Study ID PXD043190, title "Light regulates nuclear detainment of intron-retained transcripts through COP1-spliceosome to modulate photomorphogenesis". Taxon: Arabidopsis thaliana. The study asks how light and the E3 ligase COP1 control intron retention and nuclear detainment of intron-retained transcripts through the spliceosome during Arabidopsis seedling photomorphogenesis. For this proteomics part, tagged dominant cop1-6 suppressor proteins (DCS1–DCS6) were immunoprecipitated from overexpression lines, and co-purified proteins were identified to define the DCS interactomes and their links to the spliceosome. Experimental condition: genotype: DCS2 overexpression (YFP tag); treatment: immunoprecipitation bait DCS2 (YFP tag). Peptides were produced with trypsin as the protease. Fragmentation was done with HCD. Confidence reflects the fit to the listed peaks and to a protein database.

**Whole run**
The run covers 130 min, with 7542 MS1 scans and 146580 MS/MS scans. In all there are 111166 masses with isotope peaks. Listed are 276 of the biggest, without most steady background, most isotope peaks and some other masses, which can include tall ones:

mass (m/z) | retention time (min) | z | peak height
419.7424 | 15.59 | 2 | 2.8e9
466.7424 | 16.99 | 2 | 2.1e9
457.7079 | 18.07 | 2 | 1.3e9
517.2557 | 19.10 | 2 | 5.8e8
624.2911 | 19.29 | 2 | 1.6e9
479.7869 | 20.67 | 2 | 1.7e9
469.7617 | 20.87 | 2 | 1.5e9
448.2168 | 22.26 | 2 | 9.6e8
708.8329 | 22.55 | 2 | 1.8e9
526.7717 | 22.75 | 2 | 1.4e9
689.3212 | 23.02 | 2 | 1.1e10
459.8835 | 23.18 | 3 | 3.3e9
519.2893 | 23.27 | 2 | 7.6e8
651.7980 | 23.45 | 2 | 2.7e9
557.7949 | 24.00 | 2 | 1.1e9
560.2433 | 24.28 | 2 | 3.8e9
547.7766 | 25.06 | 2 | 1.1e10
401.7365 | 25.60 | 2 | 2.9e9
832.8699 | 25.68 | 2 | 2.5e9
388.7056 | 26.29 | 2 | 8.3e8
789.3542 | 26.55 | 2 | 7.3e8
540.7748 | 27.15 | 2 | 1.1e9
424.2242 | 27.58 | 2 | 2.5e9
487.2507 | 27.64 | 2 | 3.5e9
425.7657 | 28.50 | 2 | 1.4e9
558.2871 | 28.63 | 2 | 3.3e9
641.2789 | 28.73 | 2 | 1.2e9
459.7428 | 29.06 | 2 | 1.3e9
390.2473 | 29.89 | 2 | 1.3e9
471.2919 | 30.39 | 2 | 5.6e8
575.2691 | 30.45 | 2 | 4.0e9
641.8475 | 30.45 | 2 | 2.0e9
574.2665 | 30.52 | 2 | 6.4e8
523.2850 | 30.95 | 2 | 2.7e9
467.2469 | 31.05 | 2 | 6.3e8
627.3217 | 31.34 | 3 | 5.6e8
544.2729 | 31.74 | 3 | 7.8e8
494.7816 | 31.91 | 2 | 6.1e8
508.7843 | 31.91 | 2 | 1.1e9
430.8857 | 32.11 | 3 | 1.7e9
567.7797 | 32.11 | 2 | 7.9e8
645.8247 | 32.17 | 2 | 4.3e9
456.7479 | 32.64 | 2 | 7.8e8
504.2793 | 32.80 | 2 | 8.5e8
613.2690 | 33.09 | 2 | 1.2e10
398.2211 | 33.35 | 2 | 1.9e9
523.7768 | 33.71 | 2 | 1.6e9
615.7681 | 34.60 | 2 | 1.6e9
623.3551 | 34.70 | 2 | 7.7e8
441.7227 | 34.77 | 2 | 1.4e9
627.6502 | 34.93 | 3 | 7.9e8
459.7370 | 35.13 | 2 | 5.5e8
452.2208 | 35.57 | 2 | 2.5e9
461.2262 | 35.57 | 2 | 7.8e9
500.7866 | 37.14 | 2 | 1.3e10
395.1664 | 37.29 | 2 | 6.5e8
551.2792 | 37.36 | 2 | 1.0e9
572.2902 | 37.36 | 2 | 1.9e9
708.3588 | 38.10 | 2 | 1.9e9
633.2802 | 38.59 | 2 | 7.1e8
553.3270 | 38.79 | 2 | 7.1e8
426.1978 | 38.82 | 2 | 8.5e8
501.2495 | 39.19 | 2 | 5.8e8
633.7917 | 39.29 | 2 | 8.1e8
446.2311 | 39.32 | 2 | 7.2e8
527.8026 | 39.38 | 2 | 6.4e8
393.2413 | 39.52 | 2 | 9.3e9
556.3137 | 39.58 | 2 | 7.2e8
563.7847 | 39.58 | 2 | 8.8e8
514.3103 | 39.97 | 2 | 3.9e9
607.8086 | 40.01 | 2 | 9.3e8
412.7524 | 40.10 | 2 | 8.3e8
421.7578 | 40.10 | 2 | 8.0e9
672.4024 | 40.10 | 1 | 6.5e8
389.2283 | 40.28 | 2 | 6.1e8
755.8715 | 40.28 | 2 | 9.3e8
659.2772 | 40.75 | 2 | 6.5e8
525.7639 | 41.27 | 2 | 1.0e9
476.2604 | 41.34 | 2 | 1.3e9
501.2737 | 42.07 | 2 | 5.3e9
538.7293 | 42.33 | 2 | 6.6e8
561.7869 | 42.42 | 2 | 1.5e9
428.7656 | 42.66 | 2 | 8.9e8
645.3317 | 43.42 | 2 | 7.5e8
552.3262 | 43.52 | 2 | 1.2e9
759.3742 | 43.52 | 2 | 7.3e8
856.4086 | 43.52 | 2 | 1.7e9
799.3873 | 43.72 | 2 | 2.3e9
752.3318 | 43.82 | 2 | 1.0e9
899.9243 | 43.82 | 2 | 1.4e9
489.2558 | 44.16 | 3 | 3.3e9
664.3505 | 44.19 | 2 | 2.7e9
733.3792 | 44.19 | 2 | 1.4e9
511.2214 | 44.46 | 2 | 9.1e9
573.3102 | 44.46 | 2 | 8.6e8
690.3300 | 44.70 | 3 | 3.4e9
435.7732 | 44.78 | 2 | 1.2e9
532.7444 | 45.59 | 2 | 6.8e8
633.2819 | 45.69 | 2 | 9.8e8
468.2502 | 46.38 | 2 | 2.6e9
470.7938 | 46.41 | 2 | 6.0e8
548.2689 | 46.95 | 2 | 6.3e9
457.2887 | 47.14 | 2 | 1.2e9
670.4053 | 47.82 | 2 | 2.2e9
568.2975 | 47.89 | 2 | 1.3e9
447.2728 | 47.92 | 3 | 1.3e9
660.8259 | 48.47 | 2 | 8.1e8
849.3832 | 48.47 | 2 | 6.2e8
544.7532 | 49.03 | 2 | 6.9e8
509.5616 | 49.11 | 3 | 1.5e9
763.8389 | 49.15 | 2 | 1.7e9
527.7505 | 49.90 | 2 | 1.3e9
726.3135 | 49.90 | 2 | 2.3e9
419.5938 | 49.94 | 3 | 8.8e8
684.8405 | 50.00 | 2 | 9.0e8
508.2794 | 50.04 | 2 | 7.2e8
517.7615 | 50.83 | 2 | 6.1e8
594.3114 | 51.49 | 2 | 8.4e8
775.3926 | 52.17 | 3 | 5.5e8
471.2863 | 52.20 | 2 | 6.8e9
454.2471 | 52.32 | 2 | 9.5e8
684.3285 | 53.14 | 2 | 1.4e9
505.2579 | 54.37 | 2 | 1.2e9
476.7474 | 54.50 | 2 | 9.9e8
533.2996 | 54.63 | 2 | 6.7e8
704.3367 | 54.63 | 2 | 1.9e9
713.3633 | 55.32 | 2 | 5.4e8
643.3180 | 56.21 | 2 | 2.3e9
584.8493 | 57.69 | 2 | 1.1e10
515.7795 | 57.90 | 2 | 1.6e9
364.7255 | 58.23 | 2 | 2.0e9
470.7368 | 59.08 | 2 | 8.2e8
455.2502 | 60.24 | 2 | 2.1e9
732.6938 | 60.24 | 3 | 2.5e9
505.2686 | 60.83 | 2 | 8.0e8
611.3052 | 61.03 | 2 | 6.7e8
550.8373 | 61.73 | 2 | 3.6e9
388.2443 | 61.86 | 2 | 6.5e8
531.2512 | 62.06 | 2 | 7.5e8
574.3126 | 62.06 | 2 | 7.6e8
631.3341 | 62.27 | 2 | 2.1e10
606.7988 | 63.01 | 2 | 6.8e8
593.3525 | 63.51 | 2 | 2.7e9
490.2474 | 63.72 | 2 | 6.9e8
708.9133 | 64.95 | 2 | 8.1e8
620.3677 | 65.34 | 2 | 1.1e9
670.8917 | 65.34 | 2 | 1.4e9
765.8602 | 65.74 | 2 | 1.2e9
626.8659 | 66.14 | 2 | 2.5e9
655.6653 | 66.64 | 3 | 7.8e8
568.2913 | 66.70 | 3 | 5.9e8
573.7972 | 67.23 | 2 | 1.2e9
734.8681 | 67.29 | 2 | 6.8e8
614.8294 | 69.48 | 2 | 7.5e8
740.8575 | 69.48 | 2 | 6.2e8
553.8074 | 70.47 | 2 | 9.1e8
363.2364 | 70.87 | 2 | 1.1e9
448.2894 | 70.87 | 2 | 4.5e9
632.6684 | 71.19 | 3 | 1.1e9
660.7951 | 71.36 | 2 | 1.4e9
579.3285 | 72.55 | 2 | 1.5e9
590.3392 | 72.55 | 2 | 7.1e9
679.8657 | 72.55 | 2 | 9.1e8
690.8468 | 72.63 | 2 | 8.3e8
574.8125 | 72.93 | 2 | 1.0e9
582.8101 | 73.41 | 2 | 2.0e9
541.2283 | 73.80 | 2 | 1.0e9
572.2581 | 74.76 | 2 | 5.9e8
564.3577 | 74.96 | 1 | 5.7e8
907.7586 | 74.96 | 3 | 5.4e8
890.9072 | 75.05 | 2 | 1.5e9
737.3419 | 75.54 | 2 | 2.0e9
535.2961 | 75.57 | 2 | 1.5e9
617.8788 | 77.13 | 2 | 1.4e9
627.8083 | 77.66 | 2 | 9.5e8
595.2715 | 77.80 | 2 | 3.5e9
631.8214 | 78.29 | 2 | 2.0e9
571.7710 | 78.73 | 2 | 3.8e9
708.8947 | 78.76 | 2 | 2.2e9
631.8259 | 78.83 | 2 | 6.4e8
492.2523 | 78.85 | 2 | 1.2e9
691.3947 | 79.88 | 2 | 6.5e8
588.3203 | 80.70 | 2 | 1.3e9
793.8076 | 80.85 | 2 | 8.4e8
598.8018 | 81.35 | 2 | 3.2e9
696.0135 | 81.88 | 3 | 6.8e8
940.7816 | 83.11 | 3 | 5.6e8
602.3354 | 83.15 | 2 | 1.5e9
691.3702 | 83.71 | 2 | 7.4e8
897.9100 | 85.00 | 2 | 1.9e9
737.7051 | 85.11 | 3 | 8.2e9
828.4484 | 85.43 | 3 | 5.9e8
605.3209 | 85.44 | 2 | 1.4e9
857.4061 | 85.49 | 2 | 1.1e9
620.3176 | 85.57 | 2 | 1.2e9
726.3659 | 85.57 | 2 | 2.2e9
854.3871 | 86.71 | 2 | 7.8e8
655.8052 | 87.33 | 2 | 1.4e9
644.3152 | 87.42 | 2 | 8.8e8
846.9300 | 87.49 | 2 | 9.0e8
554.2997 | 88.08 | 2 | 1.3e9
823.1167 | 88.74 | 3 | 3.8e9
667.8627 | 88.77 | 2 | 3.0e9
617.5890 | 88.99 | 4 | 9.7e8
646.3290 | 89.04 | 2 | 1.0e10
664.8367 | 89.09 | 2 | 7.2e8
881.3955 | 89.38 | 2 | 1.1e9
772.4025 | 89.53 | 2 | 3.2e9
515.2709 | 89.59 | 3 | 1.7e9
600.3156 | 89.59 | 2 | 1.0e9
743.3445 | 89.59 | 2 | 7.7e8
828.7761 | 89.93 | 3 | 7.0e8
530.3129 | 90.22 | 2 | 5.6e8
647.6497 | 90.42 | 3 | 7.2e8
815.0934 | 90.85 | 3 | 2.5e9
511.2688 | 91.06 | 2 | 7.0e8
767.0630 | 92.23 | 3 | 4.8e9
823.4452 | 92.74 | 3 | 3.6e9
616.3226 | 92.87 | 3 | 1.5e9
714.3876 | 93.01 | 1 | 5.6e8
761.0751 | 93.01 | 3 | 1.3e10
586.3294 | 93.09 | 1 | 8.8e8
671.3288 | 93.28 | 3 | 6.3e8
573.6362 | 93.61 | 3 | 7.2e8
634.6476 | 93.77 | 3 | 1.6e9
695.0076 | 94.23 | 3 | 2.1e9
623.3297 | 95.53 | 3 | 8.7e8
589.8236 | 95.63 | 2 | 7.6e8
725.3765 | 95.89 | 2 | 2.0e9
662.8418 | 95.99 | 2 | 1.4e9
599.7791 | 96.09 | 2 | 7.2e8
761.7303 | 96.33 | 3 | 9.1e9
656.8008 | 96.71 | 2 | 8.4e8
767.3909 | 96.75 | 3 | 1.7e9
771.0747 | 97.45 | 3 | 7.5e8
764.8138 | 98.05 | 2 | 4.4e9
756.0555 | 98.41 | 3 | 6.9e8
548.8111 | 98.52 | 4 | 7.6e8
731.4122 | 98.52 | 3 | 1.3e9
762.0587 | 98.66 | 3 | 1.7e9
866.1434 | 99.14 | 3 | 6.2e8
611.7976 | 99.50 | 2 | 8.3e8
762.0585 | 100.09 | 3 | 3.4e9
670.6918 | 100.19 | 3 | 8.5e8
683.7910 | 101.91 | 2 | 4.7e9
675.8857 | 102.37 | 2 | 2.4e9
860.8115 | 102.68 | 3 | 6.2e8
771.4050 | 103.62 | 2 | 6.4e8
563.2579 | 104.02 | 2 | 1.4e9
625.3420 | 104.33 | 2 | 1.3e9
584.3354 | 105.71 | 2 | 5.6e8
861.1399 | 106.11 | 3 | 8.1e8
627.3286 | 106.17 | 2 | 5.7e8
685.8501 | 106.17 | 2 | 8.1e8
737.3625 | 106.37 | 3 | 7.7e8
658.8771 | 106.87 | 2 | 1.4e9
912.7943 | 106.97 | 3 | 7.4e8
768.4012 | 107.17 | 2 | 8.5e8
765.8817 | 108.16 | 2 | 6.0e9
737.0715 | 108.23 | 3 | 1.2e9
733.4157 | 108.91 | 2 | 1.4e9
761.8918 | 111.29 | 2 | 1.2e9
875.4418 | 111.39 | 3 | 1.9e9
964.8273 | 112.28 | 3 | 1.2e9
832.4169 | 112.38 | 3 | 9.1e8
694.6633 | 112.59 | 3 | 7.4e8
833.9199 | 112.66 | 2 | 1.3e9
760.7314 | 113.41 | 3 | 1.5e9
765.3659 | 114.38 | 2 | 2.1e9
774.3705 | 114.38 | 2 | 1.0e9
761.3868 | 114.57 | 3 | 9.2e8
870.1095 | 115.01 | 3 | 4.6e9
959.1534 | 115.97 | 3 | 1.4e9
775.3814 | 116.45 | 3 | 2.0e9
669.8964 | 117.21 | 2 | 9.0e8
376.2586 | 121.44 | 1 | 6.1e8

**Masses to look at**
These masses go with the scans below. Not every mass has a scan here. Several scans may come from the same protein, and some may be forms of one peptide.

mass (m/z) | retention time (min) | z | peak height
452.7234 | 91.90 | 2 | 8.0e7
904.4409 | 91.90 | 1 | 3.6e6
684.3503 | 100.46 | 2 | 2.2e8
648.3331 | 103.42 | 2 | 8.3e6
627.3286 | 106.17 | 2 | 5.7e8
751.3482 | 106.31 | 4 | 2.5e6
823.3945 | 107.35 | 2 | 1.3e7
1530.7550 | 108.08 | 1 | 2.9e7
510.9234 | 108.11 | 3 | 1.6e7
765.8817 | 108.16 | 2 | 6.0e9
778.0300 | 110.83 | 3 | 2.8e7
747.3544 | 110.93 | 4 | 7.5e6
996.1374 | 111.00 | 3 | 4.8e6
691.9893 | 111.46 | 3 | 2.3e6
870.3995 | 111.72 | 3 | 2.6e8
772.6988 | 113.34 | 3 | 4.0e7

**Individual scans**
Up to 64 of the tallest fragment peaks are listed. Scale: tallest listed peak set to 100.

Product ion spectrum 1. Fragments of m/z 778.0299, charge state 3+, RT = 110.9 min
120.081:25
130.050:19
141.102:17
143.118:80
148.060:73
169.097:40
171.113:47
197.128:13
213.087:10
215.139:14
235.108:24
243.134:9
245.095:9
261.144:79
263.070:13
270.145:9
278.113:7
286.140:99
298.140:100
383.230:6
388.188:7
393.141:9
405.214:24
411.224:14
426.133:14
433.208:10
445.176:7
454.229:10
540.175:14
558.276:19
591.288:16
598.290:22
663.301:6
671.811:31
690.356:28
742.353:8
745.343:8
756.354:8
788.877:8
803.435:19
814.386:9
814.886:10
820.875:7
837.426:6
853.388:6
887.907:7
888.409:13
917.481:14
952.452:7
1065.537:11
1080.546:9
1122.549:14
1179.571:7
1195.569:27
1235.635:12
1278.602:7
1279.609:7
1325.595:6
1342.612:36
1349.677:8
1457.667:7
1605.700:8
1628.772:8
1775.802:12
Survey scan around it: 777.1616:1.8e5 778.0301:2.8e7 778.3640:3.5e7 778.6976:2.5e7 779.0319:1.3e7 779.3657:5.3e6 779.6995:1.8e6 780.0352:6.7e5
Interpreted peaks:
120.081 → F immonium
130.050 → y1-H2O
141.102 → internal PA-CO
143.118 → a2
148.060 → y1
169.097 → internal PA
171.113 → b2
213.087 → internal PD
243.134 → y2-H2O
245.095 → internal M[Oxidation]P
261.144 → y2
263.070 → internal DM[Oxidation]
278.113 → internal NY
286.140 → b3
298.140 → internal PAE
393.141 → internal NYD
405.214 → a4
411.224 → internal PAEI
426.133 → internal YDM[Oxidation]
433.208 → b4
445.176 → internal M[Oxidation]PAE
454.229 → internal PDIQ
540.175 → internal NYDM[Oxidation]
558.276 → y5
591.288 → internal PDIQH
690.356 → internal PDIQHV
814.386 → b14++
814.886 → b14++ iso1
887.907 → b15++
888.409 → b15++ iso1
1122.549 → b10
1235.635 → b11
1349.677 → b12
Possible identities: {"GLDFPDIQHVINYDM[Oxidation]PAEIE": 0.99}
From: DEAD-box ATP-dependent RNA helicase 35 (RH35, Q9LU46)

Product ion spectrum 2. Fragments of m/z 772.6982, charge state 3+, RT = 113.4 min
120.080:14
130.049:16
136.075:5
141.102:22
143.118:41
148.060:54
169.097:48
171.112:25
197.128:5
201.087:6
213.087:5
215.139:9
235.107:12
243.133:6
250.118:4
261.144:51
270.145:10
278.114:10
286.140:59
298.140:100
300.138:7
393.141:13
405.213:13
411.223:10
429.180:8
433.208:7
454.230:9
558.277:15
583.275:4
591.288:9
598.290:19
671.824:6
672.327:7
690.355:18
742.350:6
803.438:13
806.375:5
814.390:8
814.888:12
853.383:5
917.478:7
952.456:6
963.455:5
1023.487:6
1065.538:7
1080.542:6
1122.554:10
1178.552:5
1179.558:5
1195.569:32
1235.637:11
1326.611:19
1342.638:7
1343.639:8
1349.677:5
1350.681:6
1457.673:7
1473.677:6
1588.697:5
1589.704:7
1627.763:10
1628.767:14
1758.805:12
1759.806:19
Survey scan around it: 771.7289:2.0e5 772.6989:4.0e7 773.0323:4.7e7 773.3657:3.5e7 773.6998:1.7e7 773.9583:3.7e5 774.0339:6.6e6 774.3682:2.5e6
Against scan 1, the neutral mass is about 16.00 Da lighter. Shared peaks include scan 1's b4, b10, b11, b12, b14++, y1, y2 and y5.
Interpreted peaks:
120.080 → F immonium
130.049 → y1-H2O
136.075 → Y immonium
143.118 → a2
148.060 → y1
171.112 → b2
243.133 → y2-H2O
261.144 → y2
286.140 → b3
298.140 → internal PAE
300.138 → internal MPA
393.141 → internal NYD
405.213 → a4
411.223 → internal PAEI
429.180 → internal MPAE
433.208 → b4
454.230 → internal PDIQ
558.277 → y5
591.288 → internal PDIQH
690.355 → internal PDIQHV
814.390 → b14++
814.888 → b14++ iso1
1023.487 → b9
1122.554 → b10
1235.637 → b11
1349.677 → b12
1350.681 → b12 iso1
1627.763 → b14
1628.767 → b14 iso1
1758.805 → b15
1759.806 → b15 iso1
Possible identities: {"GLDFPDIQHVINYDMPAEIE": 0.99}
From: DEAD-box ATP-dependent RNA helicase 35 (RH35, Q9LU46)

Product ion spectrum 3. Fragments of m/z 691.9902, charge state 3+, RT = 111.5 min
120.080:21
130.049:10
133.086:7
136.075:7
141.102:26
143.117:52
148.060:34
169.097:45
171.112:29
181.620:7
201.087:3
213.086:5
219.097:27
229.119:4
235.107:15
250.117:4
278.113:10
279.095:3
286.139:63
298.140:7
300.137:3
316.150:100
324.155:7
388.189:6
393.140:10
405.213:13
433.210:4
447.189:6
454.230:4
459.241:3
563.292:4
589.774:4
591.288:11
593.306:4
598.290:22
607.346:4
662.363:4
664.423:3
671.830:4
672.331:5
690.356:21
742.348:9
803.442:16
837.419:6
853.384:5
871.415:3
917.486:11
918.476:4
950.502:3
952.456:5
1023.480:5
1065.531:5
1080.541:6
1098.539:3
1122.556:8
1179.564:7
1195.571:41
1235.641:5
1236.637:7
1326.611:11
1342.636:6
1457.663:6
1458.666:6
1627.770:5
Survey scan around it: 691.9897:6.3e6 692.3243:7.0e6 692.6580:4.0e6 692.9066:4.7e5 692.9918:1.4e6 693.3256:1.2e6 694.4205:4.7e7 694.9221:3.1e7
Compared with scan 2, this peptide measures about 242.12 Da lighter. Recurring here: scan 2's b2, b3, b4, b9, b10, b11, b14 and y1. Moved by the same mass: that scan's y5 to 316.150 (y3 here).
Interpreted peaks:
120.080 → F immonium
130.049 → y1-H2O
136.075 → Y immonium
141.102 → internal PA-CO
143.117 → a2
148.060 → y1
169.097 → internal PA
171.112 → b2
201.087 → y2-H2O
213.086 → internal PD
219.097 → y2
229.119 → internal LD
250.117 → internal NY-CO
278.113 → internal NY
279.095 → internal YD
286.139 → b3
298.140 → y3-H2O
300.137 → internal MPA
316.150 → y3
393.140 → internal NYD
405.213 → a4
433.210 → b4
447.189 → y4
454.230 → internal PDIQ
591.288 → internal PDIQH
690.356 → internal PDIQHV
1023.480 → b9
1122.556 → b10
1235.641 → b11
1236.637 → b11 iso1
1627.770 → b14
Possible identities: {"GLDFPDIQHVINYDMPAE": 0.99}
From: DEAD-box ATP-dependent RNA helicase 35 (RH35, Q9LU46)

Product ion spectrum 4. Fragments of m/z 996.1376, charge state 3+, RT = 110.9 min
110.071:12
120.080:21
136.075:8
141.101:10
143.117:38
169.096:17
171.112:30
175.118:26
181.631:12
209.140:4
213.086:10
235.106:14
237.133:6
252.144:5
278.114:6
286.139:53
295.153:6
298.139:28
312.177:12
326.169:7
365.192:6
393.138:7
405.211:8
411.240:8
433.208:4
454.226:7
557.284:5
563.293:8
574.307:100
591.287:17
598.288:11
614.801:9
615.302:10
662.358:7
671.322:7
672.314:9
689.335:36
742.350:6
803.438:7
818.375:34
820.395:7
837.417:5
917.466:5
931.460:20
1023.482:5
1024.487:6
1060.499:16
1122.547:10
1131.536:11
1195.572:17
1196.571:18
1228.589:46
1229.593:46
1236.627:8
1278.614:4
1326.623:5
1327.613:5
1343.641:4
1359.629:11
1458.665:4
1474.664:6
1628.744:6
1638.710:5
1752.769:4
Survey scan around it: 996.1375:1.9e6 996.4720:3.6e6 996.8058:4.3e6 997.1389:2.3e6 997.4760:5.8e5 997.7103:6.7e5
Compared with scan 2, the neutral mass is about 670.32 Da heavier. Shared peaks include that scan's b2, b3, b4, b9 and b10. Moved by the same mass: scan 2's y1 to 818.375 (y6 here), y2 to 931.460 (y7 here), y5 to 1228.589 (y10 here).
Interpreted peaks:
110.071 → H immonium
120.080 → F immonium
136.075 → Y immonium
141.101 → internal PA-CO
143.117 → a2
169.096 → internal PA
171.112 → b2
175.118 → y1
209.140 → internal HV-CO
213.086 → internal PD
237.133 → internal HV
278.114 → internal NY
286.139 → b3
295.153 → y2-NH3
298.139 → internal PAE
312.177 → y2
326.169 → internal PDI
365.192 → internal QHV
393.138 → internal NYD
405.211 → a4
411.240 → y3
433.208 → b4
454.226 → internal PDIQ
557.284 → y4-NH3
574.307 → y4
591.287 → internal PDIQH
614.801 → y10++
615.302 → y10++ iso1
672.314 → y5-NH3
689.335 → y5
818.375 → y6
931.460 → y7
1023.482 → b9
1024.487 → b9 iso1
1060.499 → y8
1122.547 → b10
1131.536 → y9
1228.589 → y10
1229.593 → y10 iso1
1359.629 → y11
1474.664 → y12
Possible identities: {"GLDFPDIQHVINYDMPAEIEN[Deamidated]YVHR": 0.99}
From: DEAD-box ATP-dependent RNA helicase 35 (RH35, Q9LU46)

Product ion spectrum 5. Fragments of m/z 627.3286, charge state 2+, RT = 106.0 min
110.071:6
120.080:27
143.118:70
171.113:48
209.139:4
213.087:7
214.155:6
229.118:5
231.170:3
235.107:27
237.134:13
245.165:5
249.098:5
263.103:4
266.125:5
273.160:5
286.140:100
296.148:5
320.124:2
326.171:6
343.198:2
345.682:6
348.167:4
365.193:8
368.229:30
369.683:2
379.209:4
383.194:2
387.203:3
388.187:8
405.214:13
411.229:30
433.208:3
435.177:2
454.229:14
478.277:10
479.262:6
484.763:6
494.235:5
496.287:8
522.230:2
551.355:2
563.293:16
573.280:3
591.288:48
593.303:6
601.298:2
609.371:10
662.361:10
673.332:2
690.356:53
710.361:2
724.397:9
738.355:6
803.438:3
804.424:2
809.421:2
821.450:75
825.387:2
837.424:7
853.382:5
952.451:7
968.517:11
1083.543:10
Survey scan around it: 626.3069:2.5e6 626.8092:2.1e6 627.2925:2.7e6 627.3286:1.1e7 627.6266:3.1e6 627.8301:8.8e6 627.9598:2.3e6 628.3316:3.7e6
Relative to scan 3, this peptide measures about 820.31 Da lighter. Recurring here: that scan's b2, b3 and b4.
Interpreted peaks:
110.071 → H immonium
120.080 → F immonium
143.118 → a2
171.113 → b2
209.139 → internal HV-CO
213.087 → internal PD
229.118 → internal LD
231.170 → y2
235.107 → internal DF-CO
237.134 → internal HV
263.103 → internal DF
266.125 → internal QH
286.140 → b3
326.171 → internal PDI
365.193 → internal QHV
368.229 → y3
379.209 → internal IQH
405.214 → a4
411.229 → y7++
433.208 → b4
454.229 → internal PDIQ
478.277 → y4-H2O
479.262 → y4-NH3
484.763 → y8++
494.235 → internal DIQH
496.287 → y4
591.288 → internal PDIQH
609.371 → y5
690.356 → internal PDIQHV
724.397 → y6
803.438 → y7-H2O
804.424 → y7-NH3
821.450 → y7
968.517 → y8
1083.543 → y9
Possible identities: {"GLDFPDIQHVI": 0.99}
From: DEAD-box ATP-dependent RNA helicase 35 (RH35, Q9LU46) (or a close relative)

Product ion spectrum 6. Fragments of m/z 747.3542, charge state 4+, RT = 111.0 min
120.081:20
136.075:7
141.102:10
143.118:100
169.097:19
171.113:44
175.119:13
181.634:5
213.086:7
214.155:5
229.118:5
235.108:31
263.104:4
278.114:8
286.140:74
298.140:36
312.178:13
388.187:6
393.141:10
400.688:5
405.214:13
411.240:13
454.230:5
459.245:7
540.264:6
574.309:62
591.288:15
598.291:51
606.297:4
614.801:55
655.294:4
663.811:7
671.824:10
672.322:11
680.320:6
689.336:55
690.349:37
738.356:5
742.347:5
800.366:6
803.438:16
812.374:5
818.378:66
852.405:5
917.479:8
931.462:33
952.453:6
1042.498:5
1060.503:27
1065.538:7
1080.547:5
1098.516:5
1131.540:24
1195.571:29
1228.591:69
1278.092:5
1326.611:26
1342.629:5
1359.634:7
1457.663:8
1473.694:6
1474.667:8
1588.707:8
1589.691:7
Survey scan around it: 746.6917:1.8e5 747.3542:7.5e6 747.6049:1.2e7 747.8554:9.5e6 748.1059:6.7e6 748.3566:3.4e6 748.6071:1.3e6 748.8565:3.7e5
Same neutral mass as scan 4, in a different charge state and at about the same time. The peaks in common include scan 4's y6, y7, y8, y9, y10, y10++, y11 and y12.
Interpreted peaks:
120.081 → F immonium
136.075 → Y immonium
141.102 → internal PA-CO
143.118 → a2
169.097 → internal PA
171.113 → b2
175.119 → y1
213.086 → internal PD
229.118 → internal LD
235.108 → internal DF-CO
263.104 → internal DF
278.114 → internal NY
286.140 → b3
298.140 → internal PAE
312.178 → y2
393.141 → internal NYD
400.688 → y6-H2O++
454.230 → internal PDIQ
540.264 → internal PAEIE
574.309 → y4
591.288 → internal PDIQH
614.801 → y10++
655.294 → internal PAEIEN[Deamidated]
680.320 → y11++
689.336 → y5
800.366 → y6-H2O
818.378 → y6
931.462 → y7
1042.498 → y8-H2O
1060.503 → y8
1131.540 → y9
1228.591 → y10
1359.634 → y11
1474.667 → y12
Possible identities: {"GLDFPDIQHVINYDMPAEIEN[Deamidated]YVHR": 0.99}
From: DEAD-box ATP-dependent RNA helicase 35 (RH35, Q9LU46)

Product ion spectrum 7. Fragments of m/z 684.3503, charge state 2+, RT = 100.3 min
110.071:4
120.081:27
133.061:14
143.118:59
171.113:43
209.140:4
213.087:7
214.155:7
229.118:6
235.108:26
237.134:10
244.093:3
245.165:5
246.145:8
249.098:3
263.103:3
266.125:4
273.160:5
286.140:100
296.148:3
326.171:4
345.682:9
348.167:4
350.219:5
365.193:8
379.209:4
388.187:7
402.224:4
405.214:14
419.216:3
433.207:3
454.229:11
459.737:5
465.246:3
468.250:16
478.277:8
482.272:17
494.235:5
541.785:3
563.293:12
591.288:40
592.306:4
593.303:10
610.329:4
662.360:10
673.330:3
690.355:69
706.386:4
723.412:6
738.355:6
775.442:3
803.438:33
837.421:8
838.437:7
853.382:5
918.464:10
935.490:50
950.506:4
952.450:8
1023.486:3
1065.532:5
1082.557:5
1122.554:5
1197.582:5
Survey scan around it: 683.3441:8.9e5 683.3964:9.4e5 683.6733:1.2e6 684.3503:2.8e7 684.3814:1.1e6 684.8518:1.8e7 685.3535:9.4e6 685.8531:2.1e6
Relative to scan 5, this peptide measures about 114.04 Da heavier. Shared peaks include that scan's b2, b3 and b4. Shifted by that mass: that scan's y3 to 482.272 (y4 here), y4 to 610.329 (y5 here), y5 to 723.412 (y6 here), y6 to 838.437 (y7 here), y7 to 935.490 (y8 here).
Interpreted peaks:
110.071 → H immonium
120.081 → F immonium
133.061 → y1
143.118 → a2
171.113 → b2
209.140 → internal HV-CO
213.087 → internal PD
229.118 → y2-NH3
235.108 → internal DF-CO
237.134 → internal HV
246.145 → y2
263.103 → internal DF
266.125 → internal QH
286.140 → b3
326.171 → internal PDI
350.219 → internal HVI
365.193 → internal QHV
379.209 → internal IQH
405.214 → a4
433.207 → b4
454.229 → internal PDIQ
459.737 → y8-NH3++
465.246 → y4-NH3
468.250 → y8++
478.277 → internal IQHV
482.272 → y4
494.235 → internal DIQH
541.785 → y9++
591.288 → internal PDIQH
593.303 → y5-NH3
610.329 → y5
690.355 → internal PDIQHV
706.386 → y6-NH3
723.412 → y6
838.437 → y7
918.464 → y8-NH3
935.490 → y8
1023.486 → b9
1065.532 → y9-NH3
1082.557 → y9
1122.554 → b10
1197.582 → y10
Possible identities: {"GLDFPDIQHVIN": 0.99}
From: DEAD-box ATP-dependent RNA helicase 35 (RH35, Q9LU46) (or a close relative)

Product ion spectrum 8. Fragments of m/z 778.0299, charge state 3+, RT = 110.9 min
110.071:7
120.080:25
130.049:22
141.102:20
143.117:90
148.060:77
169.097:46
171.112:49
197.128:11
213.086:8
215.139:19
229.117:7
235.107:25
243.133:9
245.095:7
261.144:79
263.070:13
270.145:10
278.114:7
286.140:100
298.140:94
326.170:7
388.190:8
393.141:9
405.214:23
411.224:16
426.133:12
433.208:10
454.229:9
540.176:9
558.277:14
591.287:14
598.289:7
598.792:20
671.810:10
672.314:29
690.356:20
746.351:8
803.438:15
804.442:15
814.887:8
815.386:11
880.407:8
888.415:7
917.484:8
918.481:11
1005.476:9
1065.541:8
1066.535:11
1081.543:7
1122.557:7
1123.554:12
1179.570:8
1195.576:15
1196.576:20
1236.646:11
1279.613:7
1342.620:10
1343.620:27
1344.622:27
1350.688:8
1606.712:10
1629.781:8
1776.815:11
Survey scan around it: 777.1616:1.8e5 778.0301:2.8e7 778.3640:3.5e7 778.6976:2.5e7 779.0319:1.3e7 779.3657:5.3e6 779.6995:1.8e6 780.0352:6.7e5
Same precursor as scan 1 and at about the same time. Shared peaks include scan 1's b2, b3, b4, b10, y1, y2 and y5.
Interpreted peaks:
110.071 → H immonium
120.080 → F immonium
130.049 → y1-H2O
143.117 → a2
148.060 → y1
171.112 → b2
243.133 → y2-H2O
261.144 → y2
286.140 → b3
298.140 → internal PAE
326.170 → internal PDI
393.141 → internal NYD
405.214 → a4
411.224 → internal PAEI
426.133 → internal YDM[Oxidation]
433.208 → b4
454.229 → internal PDIQ
540.176 → internal NYDM[Oxidation]
558.277 → y5
591.287 → internal PDIQH
690.356 → internal PDIQHV
1005.476 → b9-H2O
1122.557 → b10
Possible identities: {"GLDFPDIQHVINYDM[Oxidation]PAEIE": 0.90}
From: DEAD-box ATP-dependent RNA helicase 35 (RH35, Q9LU46)

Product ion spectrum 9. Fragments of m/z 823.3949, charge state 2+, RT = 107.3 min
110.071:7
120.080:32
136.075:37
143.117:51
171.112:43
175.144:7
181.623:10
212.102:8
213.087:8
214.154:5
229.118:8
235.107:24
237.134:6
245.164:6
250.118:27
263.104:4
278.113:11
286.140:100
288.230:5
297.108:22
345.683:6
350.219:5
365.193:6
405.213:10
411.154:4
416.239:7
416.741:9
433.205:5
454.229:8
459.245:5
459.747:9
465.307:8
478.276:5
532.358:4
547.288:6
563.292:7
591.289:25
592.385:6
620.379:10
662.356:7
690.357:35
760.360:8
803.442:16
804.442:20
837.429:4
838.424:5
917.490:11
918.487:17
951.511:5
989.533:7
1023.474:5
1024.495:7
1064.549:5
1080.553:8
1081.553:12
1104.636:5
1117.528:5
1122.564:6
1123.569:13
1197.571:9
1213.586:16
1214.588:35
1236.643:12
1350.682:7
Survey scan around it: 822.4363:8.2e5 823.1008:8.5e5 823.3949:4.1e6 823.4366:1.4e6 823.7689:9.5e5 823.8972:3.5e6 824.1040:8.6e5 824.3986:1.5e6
Relative to scan 7, the neutral mass is about 278.09 Da heavier. Recurring here: scan 7's b2, b3, b4, b9 and b10. Moved by the same mass: scan 7's y1 to 411.154 (y3 here), y4 to 760.360 (y6 here), y8 to 1213.586 (y10 here).
Interpreted peaks:
110.071 → H immonium
120.080 → F immonium
136.075 → Y immonium
143.117 → a2
171.112 → b2
286.140 → b3
297.108 → y2
350.219 → internal HVI
365.193 → internal QHV
405.213 → a4
411.154 → y3
433.205 → b4
454.229 → internal PDIQ
478.276 → internal IQHV
591.289 → internal PDIQH
690.357 → internal PDIQHV
760.360 → y6
1023.474 → b9
1122.564 → b10
1213.586 → y10
Possible identities: {"GLDFPDIQHVINYD": 0.99}
From: DEAD-box ATP-dependent RNA helicase 35 (RH35, Q9LU46) (or a close relative)

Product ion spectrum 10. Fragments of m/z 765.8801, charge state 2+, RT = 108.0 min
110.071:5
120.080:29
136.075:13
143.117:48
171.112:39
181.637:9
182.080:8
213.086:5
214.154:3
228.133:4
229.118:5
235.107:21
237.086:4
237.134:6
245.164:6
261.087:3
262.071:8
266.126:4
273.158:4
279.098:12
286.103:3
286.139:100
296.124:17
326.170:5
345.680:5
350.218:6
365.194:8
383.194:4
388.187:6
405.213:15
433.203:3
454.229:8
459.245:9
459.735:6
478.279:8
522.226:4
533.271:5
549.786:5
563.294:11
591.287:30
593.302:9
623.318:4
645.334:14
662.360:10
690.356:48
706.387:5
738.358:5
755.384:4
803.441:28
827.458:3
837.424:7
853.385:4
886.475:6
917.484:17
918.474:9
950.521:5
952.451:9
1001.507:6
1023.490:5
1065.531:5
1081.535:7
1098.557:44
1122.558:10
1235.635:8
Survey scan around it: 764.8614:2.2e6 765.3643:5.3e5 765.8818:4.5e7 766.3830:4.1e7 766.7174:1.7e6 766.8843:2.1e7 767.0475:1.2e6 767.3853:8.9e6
Against scan 9, this peptide measures about 115.03 Da lighter. Shared peaks include that scan's b2, b3, b4, b9 and b10. Shifted by that mass: that scan's y2 to 182.080 (y1 here), y3 to 296.124 (y2 here), y6 to 645.334 (y5 here), y10 to 1098.557 (y9 here).
Interpreted peaks:
110.071 → H immonium
120.080 → F immonium
136.075 → Y immonium
143.117 → a2
171.112 → b2
182.080 → y1
213.086 → internal PD
228.133 → internal IN
229.118 → internal LD
237.134 → internal HV
266.126 → internal QH
279.098 → y2-NH3
286.139 → b3
296.124 → y2
326.170 → internal PDI
350.218 → internal HVI
365.194 → internal QHV
405.213 → a4
433.203 → b4
454.229 → internal PDIQ
478.279 → internal IQHV
549.786 → y9++
591.287 → internal PDIQH
623.318 → y10++
645.334 → y5
690.356 → internal PDIQHV
886.475 → y7
1001.507 → y8
1023.490 → b9
1081.535 → y9-NH3
1098.557 → y9
1122.558 → b10
1235.635 → b11
Possible identities: {"GLDFPDIQHVINY": 0.99}
From: DEAD-box ATP-dependent RNA helicase 35 (RH35, Q9LU46) (or a close relative)

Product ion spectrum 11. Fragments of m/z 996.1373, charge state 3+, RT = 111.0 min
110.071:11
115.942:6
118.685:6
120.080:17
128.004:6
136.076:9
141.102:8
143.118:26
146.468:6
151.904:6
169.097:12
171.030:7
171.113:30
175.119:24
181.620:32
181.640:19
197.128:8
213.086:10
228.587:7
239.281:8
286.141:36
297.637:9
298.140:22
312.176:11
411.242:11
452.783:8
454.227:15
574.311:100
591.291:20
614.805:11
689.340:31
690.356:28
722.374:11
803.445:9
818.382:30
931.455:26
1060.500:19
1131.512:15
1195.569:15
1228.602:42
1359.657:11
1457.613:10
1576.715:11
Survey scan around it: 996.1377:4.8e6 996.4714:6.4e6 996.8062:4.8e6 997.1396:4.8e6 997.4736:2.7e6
The same precursor as scan 4 and at about the same time. The peaks in common include that scan's y4, y5, y6, y7, y8, y10, y10++ and y11.
Interpreted peaks:
110.071 → H immonium
120.080 → F immonium
136.076 → Y immonium
141.102 → internal PA-CO
143.118 → a2
169.097 → internal PA
171.113 → b2
175.119 → y1
213.086 → internal PD
286.141 → b3
298.140 → internal PAE
312.176 → y2
411.242 → y3
454.227 → internal PDIQ
574.311 → y4
591.291 → internal PDIQH
614.805 → y10++
689.340 → y5
690.356 → internal PDIQHV
818.382 → y6
931.455 → y7
1060.500 → y8
1228.602 → y10
1359.657 → y11
1457.613 → y12-NH3
Possible identities: {"GLDFPDIQHVINYDMPAEIEN[Deamidated]YVHR": 0.99}
From: DEAD-box ATP-dependent RNA helicase 35 (RH35, Q9LU46)

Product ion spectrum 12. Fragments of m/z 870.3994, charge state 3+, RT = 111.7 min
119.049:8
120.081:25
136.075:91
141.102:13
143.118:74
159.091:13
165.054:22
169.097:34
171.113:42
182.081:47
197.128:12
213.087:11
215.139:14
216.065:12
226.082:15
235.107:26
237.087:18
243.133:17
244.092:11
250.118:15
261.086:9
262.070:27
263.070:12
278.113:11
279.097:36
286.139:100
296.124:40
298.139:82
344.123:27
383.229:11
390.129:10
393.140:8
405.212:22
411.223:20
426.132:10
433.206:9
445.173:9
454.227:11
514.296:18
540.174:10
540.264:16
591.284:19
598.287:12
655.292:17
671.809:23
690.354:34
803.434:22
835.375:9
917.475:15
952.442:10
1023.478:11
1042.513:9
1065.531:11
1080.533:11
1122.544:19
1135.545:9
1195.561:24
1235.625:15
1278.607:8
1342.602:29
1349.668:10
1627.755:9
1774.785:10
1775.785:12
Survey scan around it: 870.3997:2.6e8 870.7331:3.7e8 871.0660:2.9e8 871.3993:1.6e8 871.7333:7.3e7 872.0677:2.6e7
Against scan 1, the neutral mass is about 277.11 Da heavier. Recurring here: that scan's b2, b3, b4, b10, b11 and b12. Shifted by that mass: scan 1's y5 to 835.375 (y7 here).
Interpreted peaks:
120.081 → F immonium
136.075 → Y immonium
141.102 → internal PA-CO
143.118 → a2
169.097 → internal PA
171.113 → b2
182.081 → y1
213.087 → internal PD
215.139 → internal EI-CO
226.082 → internal EN-H2O
243.133 → internal EI
244.092 → internal EN
279.097 → y2-NH3
286.139 → b3
296.124 → y2
405.212 → a4
411.223 → internal PAEI
433.206 → b4
445.173 → internal M[Oxidation]PAE
454.227 → internal PDIQ
540.174 → internal NYDM[Oxidation]
540.264 → internal PAEIE
591.284 → internal PDIQH
690.354 → internal PDIQHV
835.375 → y7
1023.478 → b9
1122.544 → b10
1235.625 → b11
1349.668 → b12
1627.755 → b14
1774.785 → b15
1775.785 → b15 iso1
Possible identities: {"GLDFPDIQHVINYDM[Oxidation]PAEIENY": 0.99}
From: DEAD-box ATP-dependent RNA helicase 35 (RH35, Q9LU46)

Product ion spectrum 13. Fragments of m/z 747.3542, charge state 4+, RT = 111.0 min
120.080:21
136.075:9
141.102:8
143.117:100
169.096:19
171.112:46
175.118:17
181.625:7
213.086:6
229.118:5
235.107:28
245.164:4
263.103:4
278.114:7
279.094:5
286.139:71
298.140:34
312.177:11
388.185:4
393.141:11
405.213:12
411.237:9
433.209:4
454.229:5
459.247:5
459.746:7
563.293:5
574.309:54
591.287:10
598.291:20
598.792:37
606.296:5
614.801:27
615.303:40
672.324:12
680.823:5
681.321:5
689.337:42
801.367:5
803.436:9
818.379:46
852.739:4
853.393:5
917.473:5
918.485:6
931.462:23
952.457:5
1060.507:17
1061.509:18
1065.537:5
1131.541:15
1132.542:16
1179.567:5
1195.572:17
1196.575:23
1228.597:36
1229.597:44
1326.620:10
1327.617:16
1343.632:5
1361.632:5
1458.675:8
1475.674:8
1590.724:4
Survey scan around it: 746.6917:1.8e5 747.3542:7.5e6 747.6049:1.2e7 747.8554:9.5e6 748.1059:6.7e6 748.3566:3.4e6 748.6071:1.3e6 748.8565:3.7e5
Same precursor as scan 6 and at about the same time. The peaks in common include scan 6's y4, y5, y6, y7, y8, y9, y10 and y10++.
Interpreted peaks:
120.080 → F immonium
136.075 → Y immonium
141.102 → internal PA-CO
143.117 → a2
169.096 → internal PA
171.112 → b2
175.118 → y1
213.086 → internal PD
229.118 → internal LD
235.107 → internal DF-CO
263.103 → internal DF
278.114 → internal NY
286.139 → b3
298.140 → internal PAE
312.177 → y2
393.141 → internal NYD
405.213 → a4
433.209 → b4
454.229 → internal PDIQ
574.309 → y4
591.287 → internal PDIQH
614.801 → y10++
615.303 → y10++ iso1
689.337 → y5
818.379 → y6
931.462 → y7
1060.507 → y8
1061.509 → y8 iso1
1131.541 → y9
1132.542 → y9 iso1
1228.597 → y10
1229.597 → y10 iso1
Possible identities: {"GLDFPDIQHVINYDMPAEIEN[Deamidated]YVHR": 0.99}
From: DEAD-box ATP-dependent RNA helicase 35 (RH35, Q9LU46)

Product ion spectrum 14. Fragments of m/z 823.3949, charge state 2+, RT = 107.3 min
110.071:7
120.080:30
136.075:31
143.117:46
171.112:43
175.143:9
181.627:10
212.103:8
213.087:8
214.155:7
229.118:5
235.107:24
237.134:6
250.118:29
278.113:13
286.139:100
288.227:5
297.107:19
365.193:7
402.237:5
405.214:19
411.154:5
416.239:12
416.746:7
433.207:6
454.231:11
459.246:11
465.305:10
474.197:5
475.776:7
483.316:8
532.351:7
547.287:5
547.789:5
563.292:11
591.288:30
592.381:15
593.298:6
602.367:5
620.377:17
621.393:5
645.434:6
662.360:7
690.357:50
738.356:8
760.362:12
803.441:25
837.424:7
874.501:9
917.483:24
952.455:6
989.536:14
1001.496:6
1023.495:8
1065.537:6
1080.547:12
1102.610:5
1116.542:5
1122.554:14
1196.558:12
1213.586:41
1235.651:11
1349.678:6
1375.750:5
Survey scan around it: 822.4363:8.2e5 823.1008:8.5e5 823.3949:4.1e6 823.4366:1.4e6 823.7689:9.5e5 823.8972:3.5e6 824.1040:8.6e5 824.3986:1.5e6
Same precursor as scan 9 and at about the same time. Shared peaks include that scan's b3, b4, b9, b10, y2, y3, y6 and y10.
Interpreted peaks:
110.071 → H immonium
120.080 → F immonium
136.075 → Y immonium
143.117 → a2
171.112 → b2
213.087 → internal PD
229.118 → internal LD
237.134 → internal HV
250.118 → internal NY-CO
278.113 → internal NY
286.139 → b3
297.107 → y2
365.193 → internal QHV
405.214 → a4
411.154 → y3
433.207 → b4
454.231 → internal PDIQ
591.288 → internal PDIQH
690.357 → internal PDIQHV
738.356 → y12++
760.362 → y6
1001.496 → y8
1023.495 → b9
1116.542 → y9
1122.554 → b10
1196.558 → y10-NH3
1213.586 → y10
1235.651 → b11
1349.678 → b12
Possible identities: {"GLDFPDIQHVINYD": 0.99}
From: DEAD-box ATP-dependent RNA helicase 35 (RH35, Q9LU46) (or a close relative)

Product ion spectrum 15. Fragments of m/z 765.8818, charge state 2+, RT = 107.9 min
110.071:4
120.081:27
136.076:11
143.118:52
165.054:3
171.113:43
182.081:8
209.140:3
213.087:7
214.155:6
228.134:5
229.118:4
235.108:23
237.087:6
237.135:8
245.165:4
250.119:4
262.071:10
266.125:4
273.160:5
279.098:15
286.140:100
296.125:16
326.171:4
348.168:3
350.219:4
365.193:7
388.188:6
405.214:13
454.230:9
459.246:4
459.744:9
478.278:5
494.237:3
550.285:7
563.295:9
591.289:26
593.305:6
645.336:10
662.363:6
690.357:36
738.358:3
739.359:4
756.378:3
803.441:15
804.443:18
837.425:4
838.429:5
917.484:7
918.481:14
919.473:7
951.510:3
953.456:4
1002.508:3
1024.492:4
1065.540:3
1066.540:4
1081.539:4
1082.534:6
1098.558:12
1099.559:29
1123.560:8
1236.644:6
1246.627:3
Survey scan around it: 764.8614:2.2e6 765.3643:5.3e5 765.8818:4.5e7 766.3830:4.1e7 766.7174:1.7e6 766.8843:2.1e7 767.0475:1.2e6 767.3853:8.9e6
The same precursor as scan 10 and at about the same time. The peaks in common include scan 10's b2, b3, y1, y2, y5 and y9.
Interpreted peaks:
110.071 → H immonium
120.081 → F immonium
136.076 → Y immonium
143.118 → a2
171.113 → b2
182.081 → y1
209.140 → internal HV-CO
213.087 → internal PD
228.134 → internal IN
229.118 → internal LD
237.135 → internal HV
266.125 → internal QH
279.098 → y2-NH3
286.140 → b3
296.125 → y2
326.171 → internal PDI
350.219 → internal HVI
365.193 → internal QHV
454.230 → internal PDIQ
478.278 → internal IQHV
494.237 → internal DIQH
591.289 → internal PDIQH
645.336 → y5
690.357 → internal PDIQHV
1081.539 → y9-NH3
1098.558 → y9
Possible identities: {"GLDFPDIQHVINY": 0.99}
From: DEAD-box ATP-dependent RNA helicase 35 (RH35, Q9LU46) (or a close relative)

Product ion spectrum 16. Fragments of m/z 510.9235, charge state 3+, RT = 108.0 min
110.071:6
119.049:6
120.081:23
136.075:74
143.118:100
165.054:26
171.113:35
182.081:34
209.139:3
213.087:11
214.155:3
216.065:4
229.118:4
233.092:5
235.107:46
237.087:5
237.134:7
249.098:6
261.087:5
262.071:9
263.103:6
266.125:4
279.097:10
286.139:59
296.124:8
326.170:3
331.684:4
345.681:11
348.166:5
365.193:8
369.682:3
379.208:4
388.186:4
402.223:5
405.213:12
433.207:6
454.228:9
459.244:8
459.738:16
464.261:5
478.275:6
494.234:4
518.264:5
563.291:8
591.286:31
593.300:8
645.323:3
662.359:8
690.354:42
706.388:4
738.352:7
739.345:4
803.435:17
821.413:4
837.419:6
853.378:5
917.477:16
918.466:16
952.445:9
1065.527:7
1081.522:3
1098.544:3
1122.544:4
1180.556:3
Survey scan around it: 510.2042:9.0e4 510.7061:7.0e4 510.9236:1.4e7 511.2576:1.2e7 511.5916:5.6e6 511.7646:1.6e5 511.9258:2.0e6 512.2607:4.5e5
Same neutral mass as scan 15, at another charge and at about the same time. Recurring here: that scan's b2, b3, y1 and y2.
Interpreted peaks:
110.071 → H immonium
120.081 → F immonium
136.075 → Y immonium
143.118 → a2
171.113 → b2
182.081 → y1
209.139 → internal HV-CO
213.087 → internal PD
229.118 → internal LD
235.107 → internal DF-CO
237.134 → internal HV
263.103 → internal DF
266.125 → internal QH
279.097 → y2-NH3
286.139 → b3
296.124 → y2
326.170 → internal PDI
365.193 → internal QHV
379.208 → internal IQH
405.213 → a4
433.207 → b4
454.228 → internal PDIQ
464.261 → internal HVIN
478.275 → internal IQHV
494.234 → internal DIQH
591.286 → internal PDIQH
690.354 → internal PDIQHV
1081.522 → y9-NH3
Possible identities: {"GLDFPDIQHVINY": 0.99}
From: DEAD-box ATP-dependent RNA helicase 35 (RH35, Q9LU46) (or a close relative)

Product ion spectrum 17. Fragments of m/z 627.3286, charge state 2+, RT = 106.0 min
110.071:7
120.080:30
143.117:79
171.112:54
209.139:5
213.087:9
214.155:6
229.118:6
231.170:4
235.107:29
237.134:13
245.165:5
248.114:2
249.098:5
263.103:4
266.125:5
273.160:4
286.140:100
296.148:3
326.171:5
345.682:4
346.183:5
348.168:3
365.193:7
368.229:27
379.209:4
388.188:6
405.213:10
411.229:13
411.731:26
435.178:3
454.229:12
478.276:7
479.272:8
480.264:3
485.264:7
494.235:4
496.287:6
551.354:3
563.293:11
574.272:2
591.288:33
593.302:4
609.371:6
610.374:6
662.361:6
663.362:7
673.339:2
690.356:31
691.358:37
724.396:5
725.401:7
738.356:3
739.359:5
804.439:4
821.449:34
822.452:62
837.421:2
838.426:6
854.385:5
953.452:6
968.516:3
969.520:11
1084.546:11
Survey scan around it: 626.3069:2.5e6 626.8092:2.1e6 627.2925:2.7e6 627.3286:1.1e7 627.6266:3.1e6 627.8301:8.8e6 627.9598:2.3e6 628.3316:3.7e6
The same precursor as scan 5 and at about the same time. Recurring here: that scan's y2, y3, y4, y5, y6, y7, y7++ and y8.
Interpreted peaks:
110.071 → H immonium
120.080 → F immonium
143.117 → a2
171.112 → b2
209.139 → internal HV-CO
213.087 → internal PD
229.118 → internal LD
231.170 → y2
235.107 → internal DF-CO
237.134 → internal HV
263.103 → internal DF
266.125 → internal QH
286.140 → b3
326.171 → internal PDI
365.193 → internal QHV
368.229 → y3
379.209 → internal IQH
411.229 → y7++
454.229 → internal PDIQ
478.276 → y4-H2O
494.235 → internal DIQH
496.287 → y4
591.288 → internal PDIQH
609.371 → y5
690.356 → internal PDIQHV
724.396 → y6
821.449 → y7
968.516 → y8
Possible identities: {"GLDFPDIQHVI": 0.99}
From: DEAD-box ATP-dependent RNA helicase 35 (RH35, Q9LU46) (or a close relative)

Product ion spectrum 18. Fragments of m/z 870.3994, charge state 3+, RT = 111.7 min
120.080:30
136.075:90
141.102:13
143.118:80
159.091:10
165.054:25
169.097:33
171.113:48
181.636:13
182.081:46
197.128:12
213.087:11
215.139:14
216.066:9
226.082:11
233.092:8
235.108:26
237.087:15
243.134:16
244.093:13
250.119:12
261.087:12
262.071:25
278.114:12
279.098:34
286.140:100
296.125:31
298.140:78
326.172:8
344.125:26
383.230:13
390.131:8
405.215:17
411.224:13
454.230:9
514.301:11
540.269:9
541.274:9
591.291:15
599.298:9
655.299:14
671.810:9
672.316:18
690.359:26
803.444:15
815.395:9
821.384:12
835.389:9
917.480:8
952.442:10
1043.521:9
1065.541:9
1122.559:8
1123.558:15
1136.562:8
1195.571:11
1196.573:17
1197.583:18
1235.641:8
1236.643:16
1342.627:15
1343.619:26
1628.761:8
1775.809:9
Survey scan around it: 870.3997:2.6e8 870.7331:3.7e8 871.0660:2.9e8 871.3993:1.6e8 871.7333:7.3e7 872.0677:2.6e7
The same precursor as scan 12 and at about the same time. The peaks in common include that scan's b2, b3, b10, b11, y1, y2 and y7.
Interpreted peaks:
120.080 → F immonium
136.075 → Y immonium
143.118 → a2
171.113 → b2
182.081 → y1
278.114 → y2-H2O
279.098 → y2-NH3
286.140 → b3
296.125 → y2
298.140 → internal PAE
326.172 → internal PDI
411.224 → internal PAEI
454.230 → internal PDIQ
540.269 → internal PAEIE
591.291 → internal PDIQH
690.359 → internal PDIQHV
835.389 → y7
1122.559 → b10
1235.641 → b11
Possible identities: {"GLDFPDIQHVINYDM[Oxidation]PAEIENY": 0.90}
From: DEAD-box ATP-dependent RNA helicase 35 (RH35, Q9LU46)

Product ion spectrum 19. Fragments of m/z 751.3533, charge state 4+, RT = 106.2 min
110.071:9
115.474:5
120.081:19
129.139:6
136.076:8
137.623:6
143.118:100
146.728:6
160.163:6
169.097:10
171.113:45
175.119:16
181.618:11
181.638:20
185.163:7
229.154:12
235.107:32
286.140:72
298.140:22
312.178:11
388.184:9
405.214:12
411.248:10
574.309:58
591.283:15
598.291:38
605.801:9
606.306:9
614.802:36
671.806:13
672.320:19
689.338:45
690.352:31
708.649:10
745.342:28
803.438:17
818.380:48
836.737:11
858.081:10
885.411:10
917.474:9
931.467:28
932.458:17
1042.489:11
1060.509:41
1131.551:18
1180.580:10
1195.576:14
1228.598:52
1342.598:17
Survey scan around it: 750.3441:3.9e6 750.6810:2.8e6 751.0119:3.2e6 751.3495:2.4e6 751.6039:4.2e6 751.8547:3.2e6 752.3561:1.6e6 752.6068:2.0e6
Relative to scan 4, the neutral mass is about 15.99 Da heavier. Shared peaks include scan 4's y4, y5, y6, y7, y8, y9, y10 and y10++.
Interpreted peaks:
110.071 → H immonium
120.081 → F immonium
136.076 → Y immonium
143.118 → a2
169.097 → internal PA
171.113 → b2
175.119 → y1
286.140 → b3
298.140 → internal PAE
312.178 → y2
411.248 → y3
574.309 → y4
605.801 → y10-H2O++
606.306 → y10-H2O++ iso1
614.802 → y10++
689.338 → y5
818.380 → y6
931.467 → y7
1042.489 → y8-H2O
1060.509 → y8
1131.551 → y9
1228.598 → y10
Possible identities: {"GLDFPDIQHVINYDM[Oxidation]PAEIEN[Deamidated]YVHR": 0.98}
From: DEAD-box ATP-dependent RNA helicase 35 (RH35, Q9LU46)

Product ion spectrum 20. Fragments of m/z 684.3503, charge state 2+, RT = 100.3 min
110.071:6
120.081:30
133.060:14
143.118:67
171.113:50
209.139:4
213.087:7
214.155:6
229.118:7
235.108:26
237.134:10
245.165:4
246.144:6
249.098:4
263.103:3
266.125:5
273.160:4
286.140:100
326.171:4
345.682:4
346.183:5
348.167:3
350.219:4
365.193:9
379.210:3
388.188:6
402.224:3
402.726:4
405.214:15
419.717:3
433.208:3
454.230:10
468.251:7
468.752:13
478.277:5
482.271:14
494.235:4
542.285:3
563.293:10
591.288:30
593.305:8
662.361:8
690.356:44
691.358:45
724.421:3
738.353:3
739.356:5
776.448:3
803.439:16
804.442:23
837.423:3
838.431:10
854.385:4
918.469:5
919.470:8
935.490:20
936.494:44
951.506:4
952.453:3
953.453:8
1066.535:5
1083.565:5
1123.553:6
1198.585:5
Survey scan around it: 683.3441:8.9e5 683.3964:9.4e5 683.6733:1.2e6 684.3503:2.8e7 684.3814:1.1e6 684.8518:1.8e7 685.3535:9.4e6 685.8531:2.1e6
The same precursor as scan 7 and at about the same time. The peaks in common include that scan's b2, b3, b4, y1, y2, y4, y8 and y8++.
Interpreted peaks:
110.071 → H immonium
120.081 → F immonium
133.060 → y1
143.118 → a2
171.113 → b2
209.139 → internal HV-CO
213.087 → internal PD
229.118 → y2-NH3
235.108 → internal DF-CO
237.134 → internal HV
246.144 → y2
263.103 → internal DF
266.125 → internal QH
286.140 → b3
326.171 → internal PDI
350.219 → internal HVI
365.193 → internal QHV
379.210 → internal IQH
405.214 → a4
433.208 → b4
454.230 → internal PDIQ
468.251 → y8++
478.277 → internal IQHV
482.271 → y4
494.235 → internal DIQH
591.288 → internal PDIQH
593.305 → y5-NH3
690.356 → internal PDIQHV
918.469 → y8-NH3
935.490 → y8
Possible identities: {"GLDFPDIQHVIN": 0.99}
From: DEAD-box ATP-dependent RNA helicase 35 (RH35, Q9LU46) (or a close relative)

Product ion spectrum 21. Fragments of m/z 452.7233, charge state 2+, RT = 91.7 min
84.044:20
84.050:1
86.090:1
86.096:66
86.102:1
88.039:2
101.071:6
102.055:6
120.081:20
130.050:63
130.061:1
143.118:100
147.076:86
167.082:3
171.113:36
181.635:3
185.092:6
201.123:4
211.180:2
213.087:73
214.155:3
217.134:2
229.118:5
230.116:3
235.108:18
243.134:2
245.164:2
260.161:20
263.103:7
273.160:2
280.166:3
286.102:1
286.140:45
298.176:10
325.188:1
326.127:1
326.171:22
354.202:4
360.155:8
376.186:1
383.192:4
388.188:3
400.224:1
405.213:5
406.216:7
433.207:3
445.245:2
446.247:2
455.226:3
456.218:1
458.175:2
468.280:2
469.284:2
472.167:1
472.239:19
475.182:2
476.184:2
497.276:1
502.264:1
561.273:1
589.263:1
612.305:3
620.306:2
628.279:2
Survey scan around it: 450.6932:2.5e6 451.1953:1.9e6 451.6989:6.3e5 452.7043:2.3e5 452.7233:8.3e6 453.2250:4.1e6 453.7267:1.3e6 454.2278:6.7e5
Relative to scan 5, the neutral mass is about 349.21 Da lighter. Recurring here: that scan's b2, b3 and b4. Moved by the same mass: scan 5's y4 to 147.076 (y1 here), y5 to 260.161 (y2 here), y7 to 472.239 (y4 here).
Interpreted peaks:
84.044 → Q-NH3 immonium
86.096 → L/I immonium
88.039 → D immonium
101.071 → Q immonium
120.081 → F immonium
130.050 → y1-NH3
143.118 → a2
147.076 → y1
171.113 → b2
185.092 → internal PD-CO
201.123 → internal LD-CO
213.087 → internal PD
229.118 → internal LD
235.108 → internal DF-CO
243.134 → y2-NH3
260.161 → y2
263.103 → internal DF
286.140 → b3
326.171 → internal PDI
360.155 → internal DFP
376.186 → internal LDF
405.213 → a4
433.207 → b4
472.239 → y4
475.182 → internal DFPD
Possible identities: {"GLDFPDIQ": 0.90}
From: DEAD-box ATP-dependent RNA helicase 35 (RH35, Q9LU46) (or a close relative)

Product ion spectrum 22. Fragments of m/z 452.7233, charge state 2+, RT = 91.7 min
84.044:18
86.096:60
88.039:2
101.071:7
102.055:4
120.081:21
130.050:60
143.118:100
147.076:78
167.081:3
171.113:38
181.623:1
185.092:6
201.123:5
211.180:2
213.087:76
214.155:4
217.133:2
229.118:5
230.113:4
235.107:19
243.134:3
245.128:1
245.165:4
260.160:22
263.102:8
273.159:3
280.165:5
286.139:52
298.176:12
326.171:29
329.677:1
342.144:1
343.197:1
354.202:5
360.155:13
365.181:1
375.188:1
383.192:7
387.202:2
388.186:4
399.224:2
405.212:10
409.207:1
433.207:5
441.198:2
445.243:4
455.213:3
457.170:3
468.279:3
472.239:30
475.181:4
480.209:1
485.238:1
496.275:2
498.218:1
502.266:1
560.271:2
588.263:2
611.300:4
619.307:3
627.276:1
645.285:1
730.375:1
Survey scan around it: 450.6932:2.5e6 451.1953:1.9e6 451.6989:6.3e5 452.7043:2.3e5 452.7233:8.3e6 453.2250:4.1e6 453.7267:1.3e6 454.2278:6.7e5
Same precursor as scan 21 and at about the same time. Shared peaks include scan 21's b2, b3, b4, y1, y2 and y4.
Interpreted peaks:
84.044 → Q-NH3 immonium
86.096 → L/I immonium
88.039 → D immonium
101.071 → Q immonium
120.081 → F immonium
130.050 → y1-NH3
143.118 → a2
147.076 → y1
171.113 → b2
185.092 → internal PD-CO
201.123 → internal LD-CO
213.087 → internal PD
217.133 → internal FP-CO
229.118 → internal LD
235.107 → internal DF-CO
243.134 → y2-NH3
245.128 → internal FP
260.160 → y2
263.102 → internal DF
286.139 → b3
326.171 → internal PDI
360.155 → internal DFP
375.188 → y3
405.212 → a4
433.207 → b4
455.213 → y4-NH3
472.239 → y4
475.181 → internal DFPD
619.307 → y5
627.276 → b6-H2O
645.285 → b6
Possible identities: {"GLDFPDIQ": 0.99}
From: DEAD-box ATP-dependent RNA helicase 35 (RH35, Q9LU46) (or a close relative)

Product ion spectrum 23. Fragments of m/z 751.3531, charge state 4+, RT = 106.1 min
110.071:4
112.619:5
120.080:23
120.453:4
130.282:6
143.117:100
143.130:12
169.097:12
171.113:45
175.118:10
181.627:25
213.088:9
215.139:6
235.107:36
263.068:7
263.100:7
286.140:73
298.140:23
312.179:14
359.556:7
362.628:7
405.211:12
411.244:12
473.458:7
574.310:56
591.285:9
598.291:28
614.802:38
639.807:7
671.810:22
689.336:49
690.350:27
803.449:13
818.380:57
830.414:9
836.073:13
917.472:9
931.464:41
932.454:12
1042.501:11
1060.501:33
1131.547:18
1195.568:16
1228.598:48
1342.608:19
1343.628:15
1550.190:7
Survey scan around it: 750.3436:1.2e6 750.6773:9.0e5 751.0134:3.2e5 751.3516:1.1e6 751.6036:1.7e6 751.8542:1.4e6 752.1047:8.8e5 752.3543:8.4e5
The same precursor as scan 19 and at about the same time. Shared peaks include scan 19's y4, y5, y6, y7, y8, y9, y10 and y10++.
Interpreted peaks:
110.071 → H immonium
120.080 → F immonium
143.117 → a2
169.097 → internal PA
171.113 → b2
175.118 → y1
213.088 → internal PD
263.068 → internal DM[Oxidation]
286.140 → b3
298.140 → internal PAE
312.179 → y2
411.244 → y3
574.310 → y4
591.285 → internal PDIQH
614.802 → y10++
689.336 → y5
818.380 → y6
931.464 → y7
1042.501 → y8-H2O
1060.501 → y8
1131.547 → y9
1228.598 → y10
Possible identities: {"GLDFPDIQHVINYDM[Oxidation]PAEIEN[Deamidated]YVHR": 0.98}
From: DEAD-box ATP-dependent RNA helicase 35 (RH35, Q9LU46)

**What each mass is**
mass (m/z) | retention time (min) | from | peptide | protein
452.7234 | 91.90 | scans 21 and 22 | GLDFPDIQ | RH35 (or a close relative)
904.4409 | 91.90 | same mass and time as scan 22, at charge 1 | GLDFPDIQ | RH35 (or a close relative)
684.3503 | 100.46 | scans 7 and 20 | GLDFPDIQHVIN | RH35 (or a close relative)
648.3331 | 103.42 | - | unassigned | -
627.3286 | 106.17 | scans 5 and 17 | GLDFPDIQHVI | RH35 (or a close relative)
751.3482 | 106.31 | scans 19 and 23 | GLDFPDIQHVINYDM[Oxidation]PAEIEN[Deamidated]YVHR | RH35
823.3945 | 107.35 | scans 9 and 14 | GLDFPDIQHVINYD | RH35 (or a close relative)
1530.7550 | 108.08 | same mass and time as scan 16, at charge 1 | GLDFPDIQHVINY | RH35 (or a close relative)
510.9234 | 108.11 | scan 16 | GLDFPDIQHVINY | RH35 (or a close relative)
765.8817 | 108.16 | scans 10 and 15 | GLDFPDIQHVINY | RH35 (or a close relative)
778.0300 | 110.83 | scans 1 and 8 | GLDFPDIQHVINYDM[Oxidation]PAEIE | RH35
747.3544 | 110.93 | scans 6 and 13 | GLDFPDIQHVINYDMPAEIEN[Deamidated]YVHR | RH35
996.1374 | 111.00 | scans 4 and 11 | GLDFPDIQHVINYDMPAEIEN[Deamidated]YVHR | RH35
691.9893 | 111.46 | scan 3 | GLDFPDIQHVINYDMPAE | RH35
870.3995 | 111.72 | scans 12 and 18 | GLDFPDIQHVINYDM[Oxidation]PAEIENY | RH35
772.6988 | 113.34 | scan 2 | GLDFPDIQHVINYDMPAEIE | RH35

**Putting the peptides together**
- Scans 1, 2, 3, 4, 5, 6, 7, 8, 9, 10, 11, 12, 13, 14, 15, 16, 17, 18, 19, 20, 21, 22 and 23: 9 peptides of DEAD-box ATP-dependent RNA helicase 35 (RH35, Q9LU46). These scans cover residues 460-484 of its 591 residues. 5 of the peptides could also come from a close relative.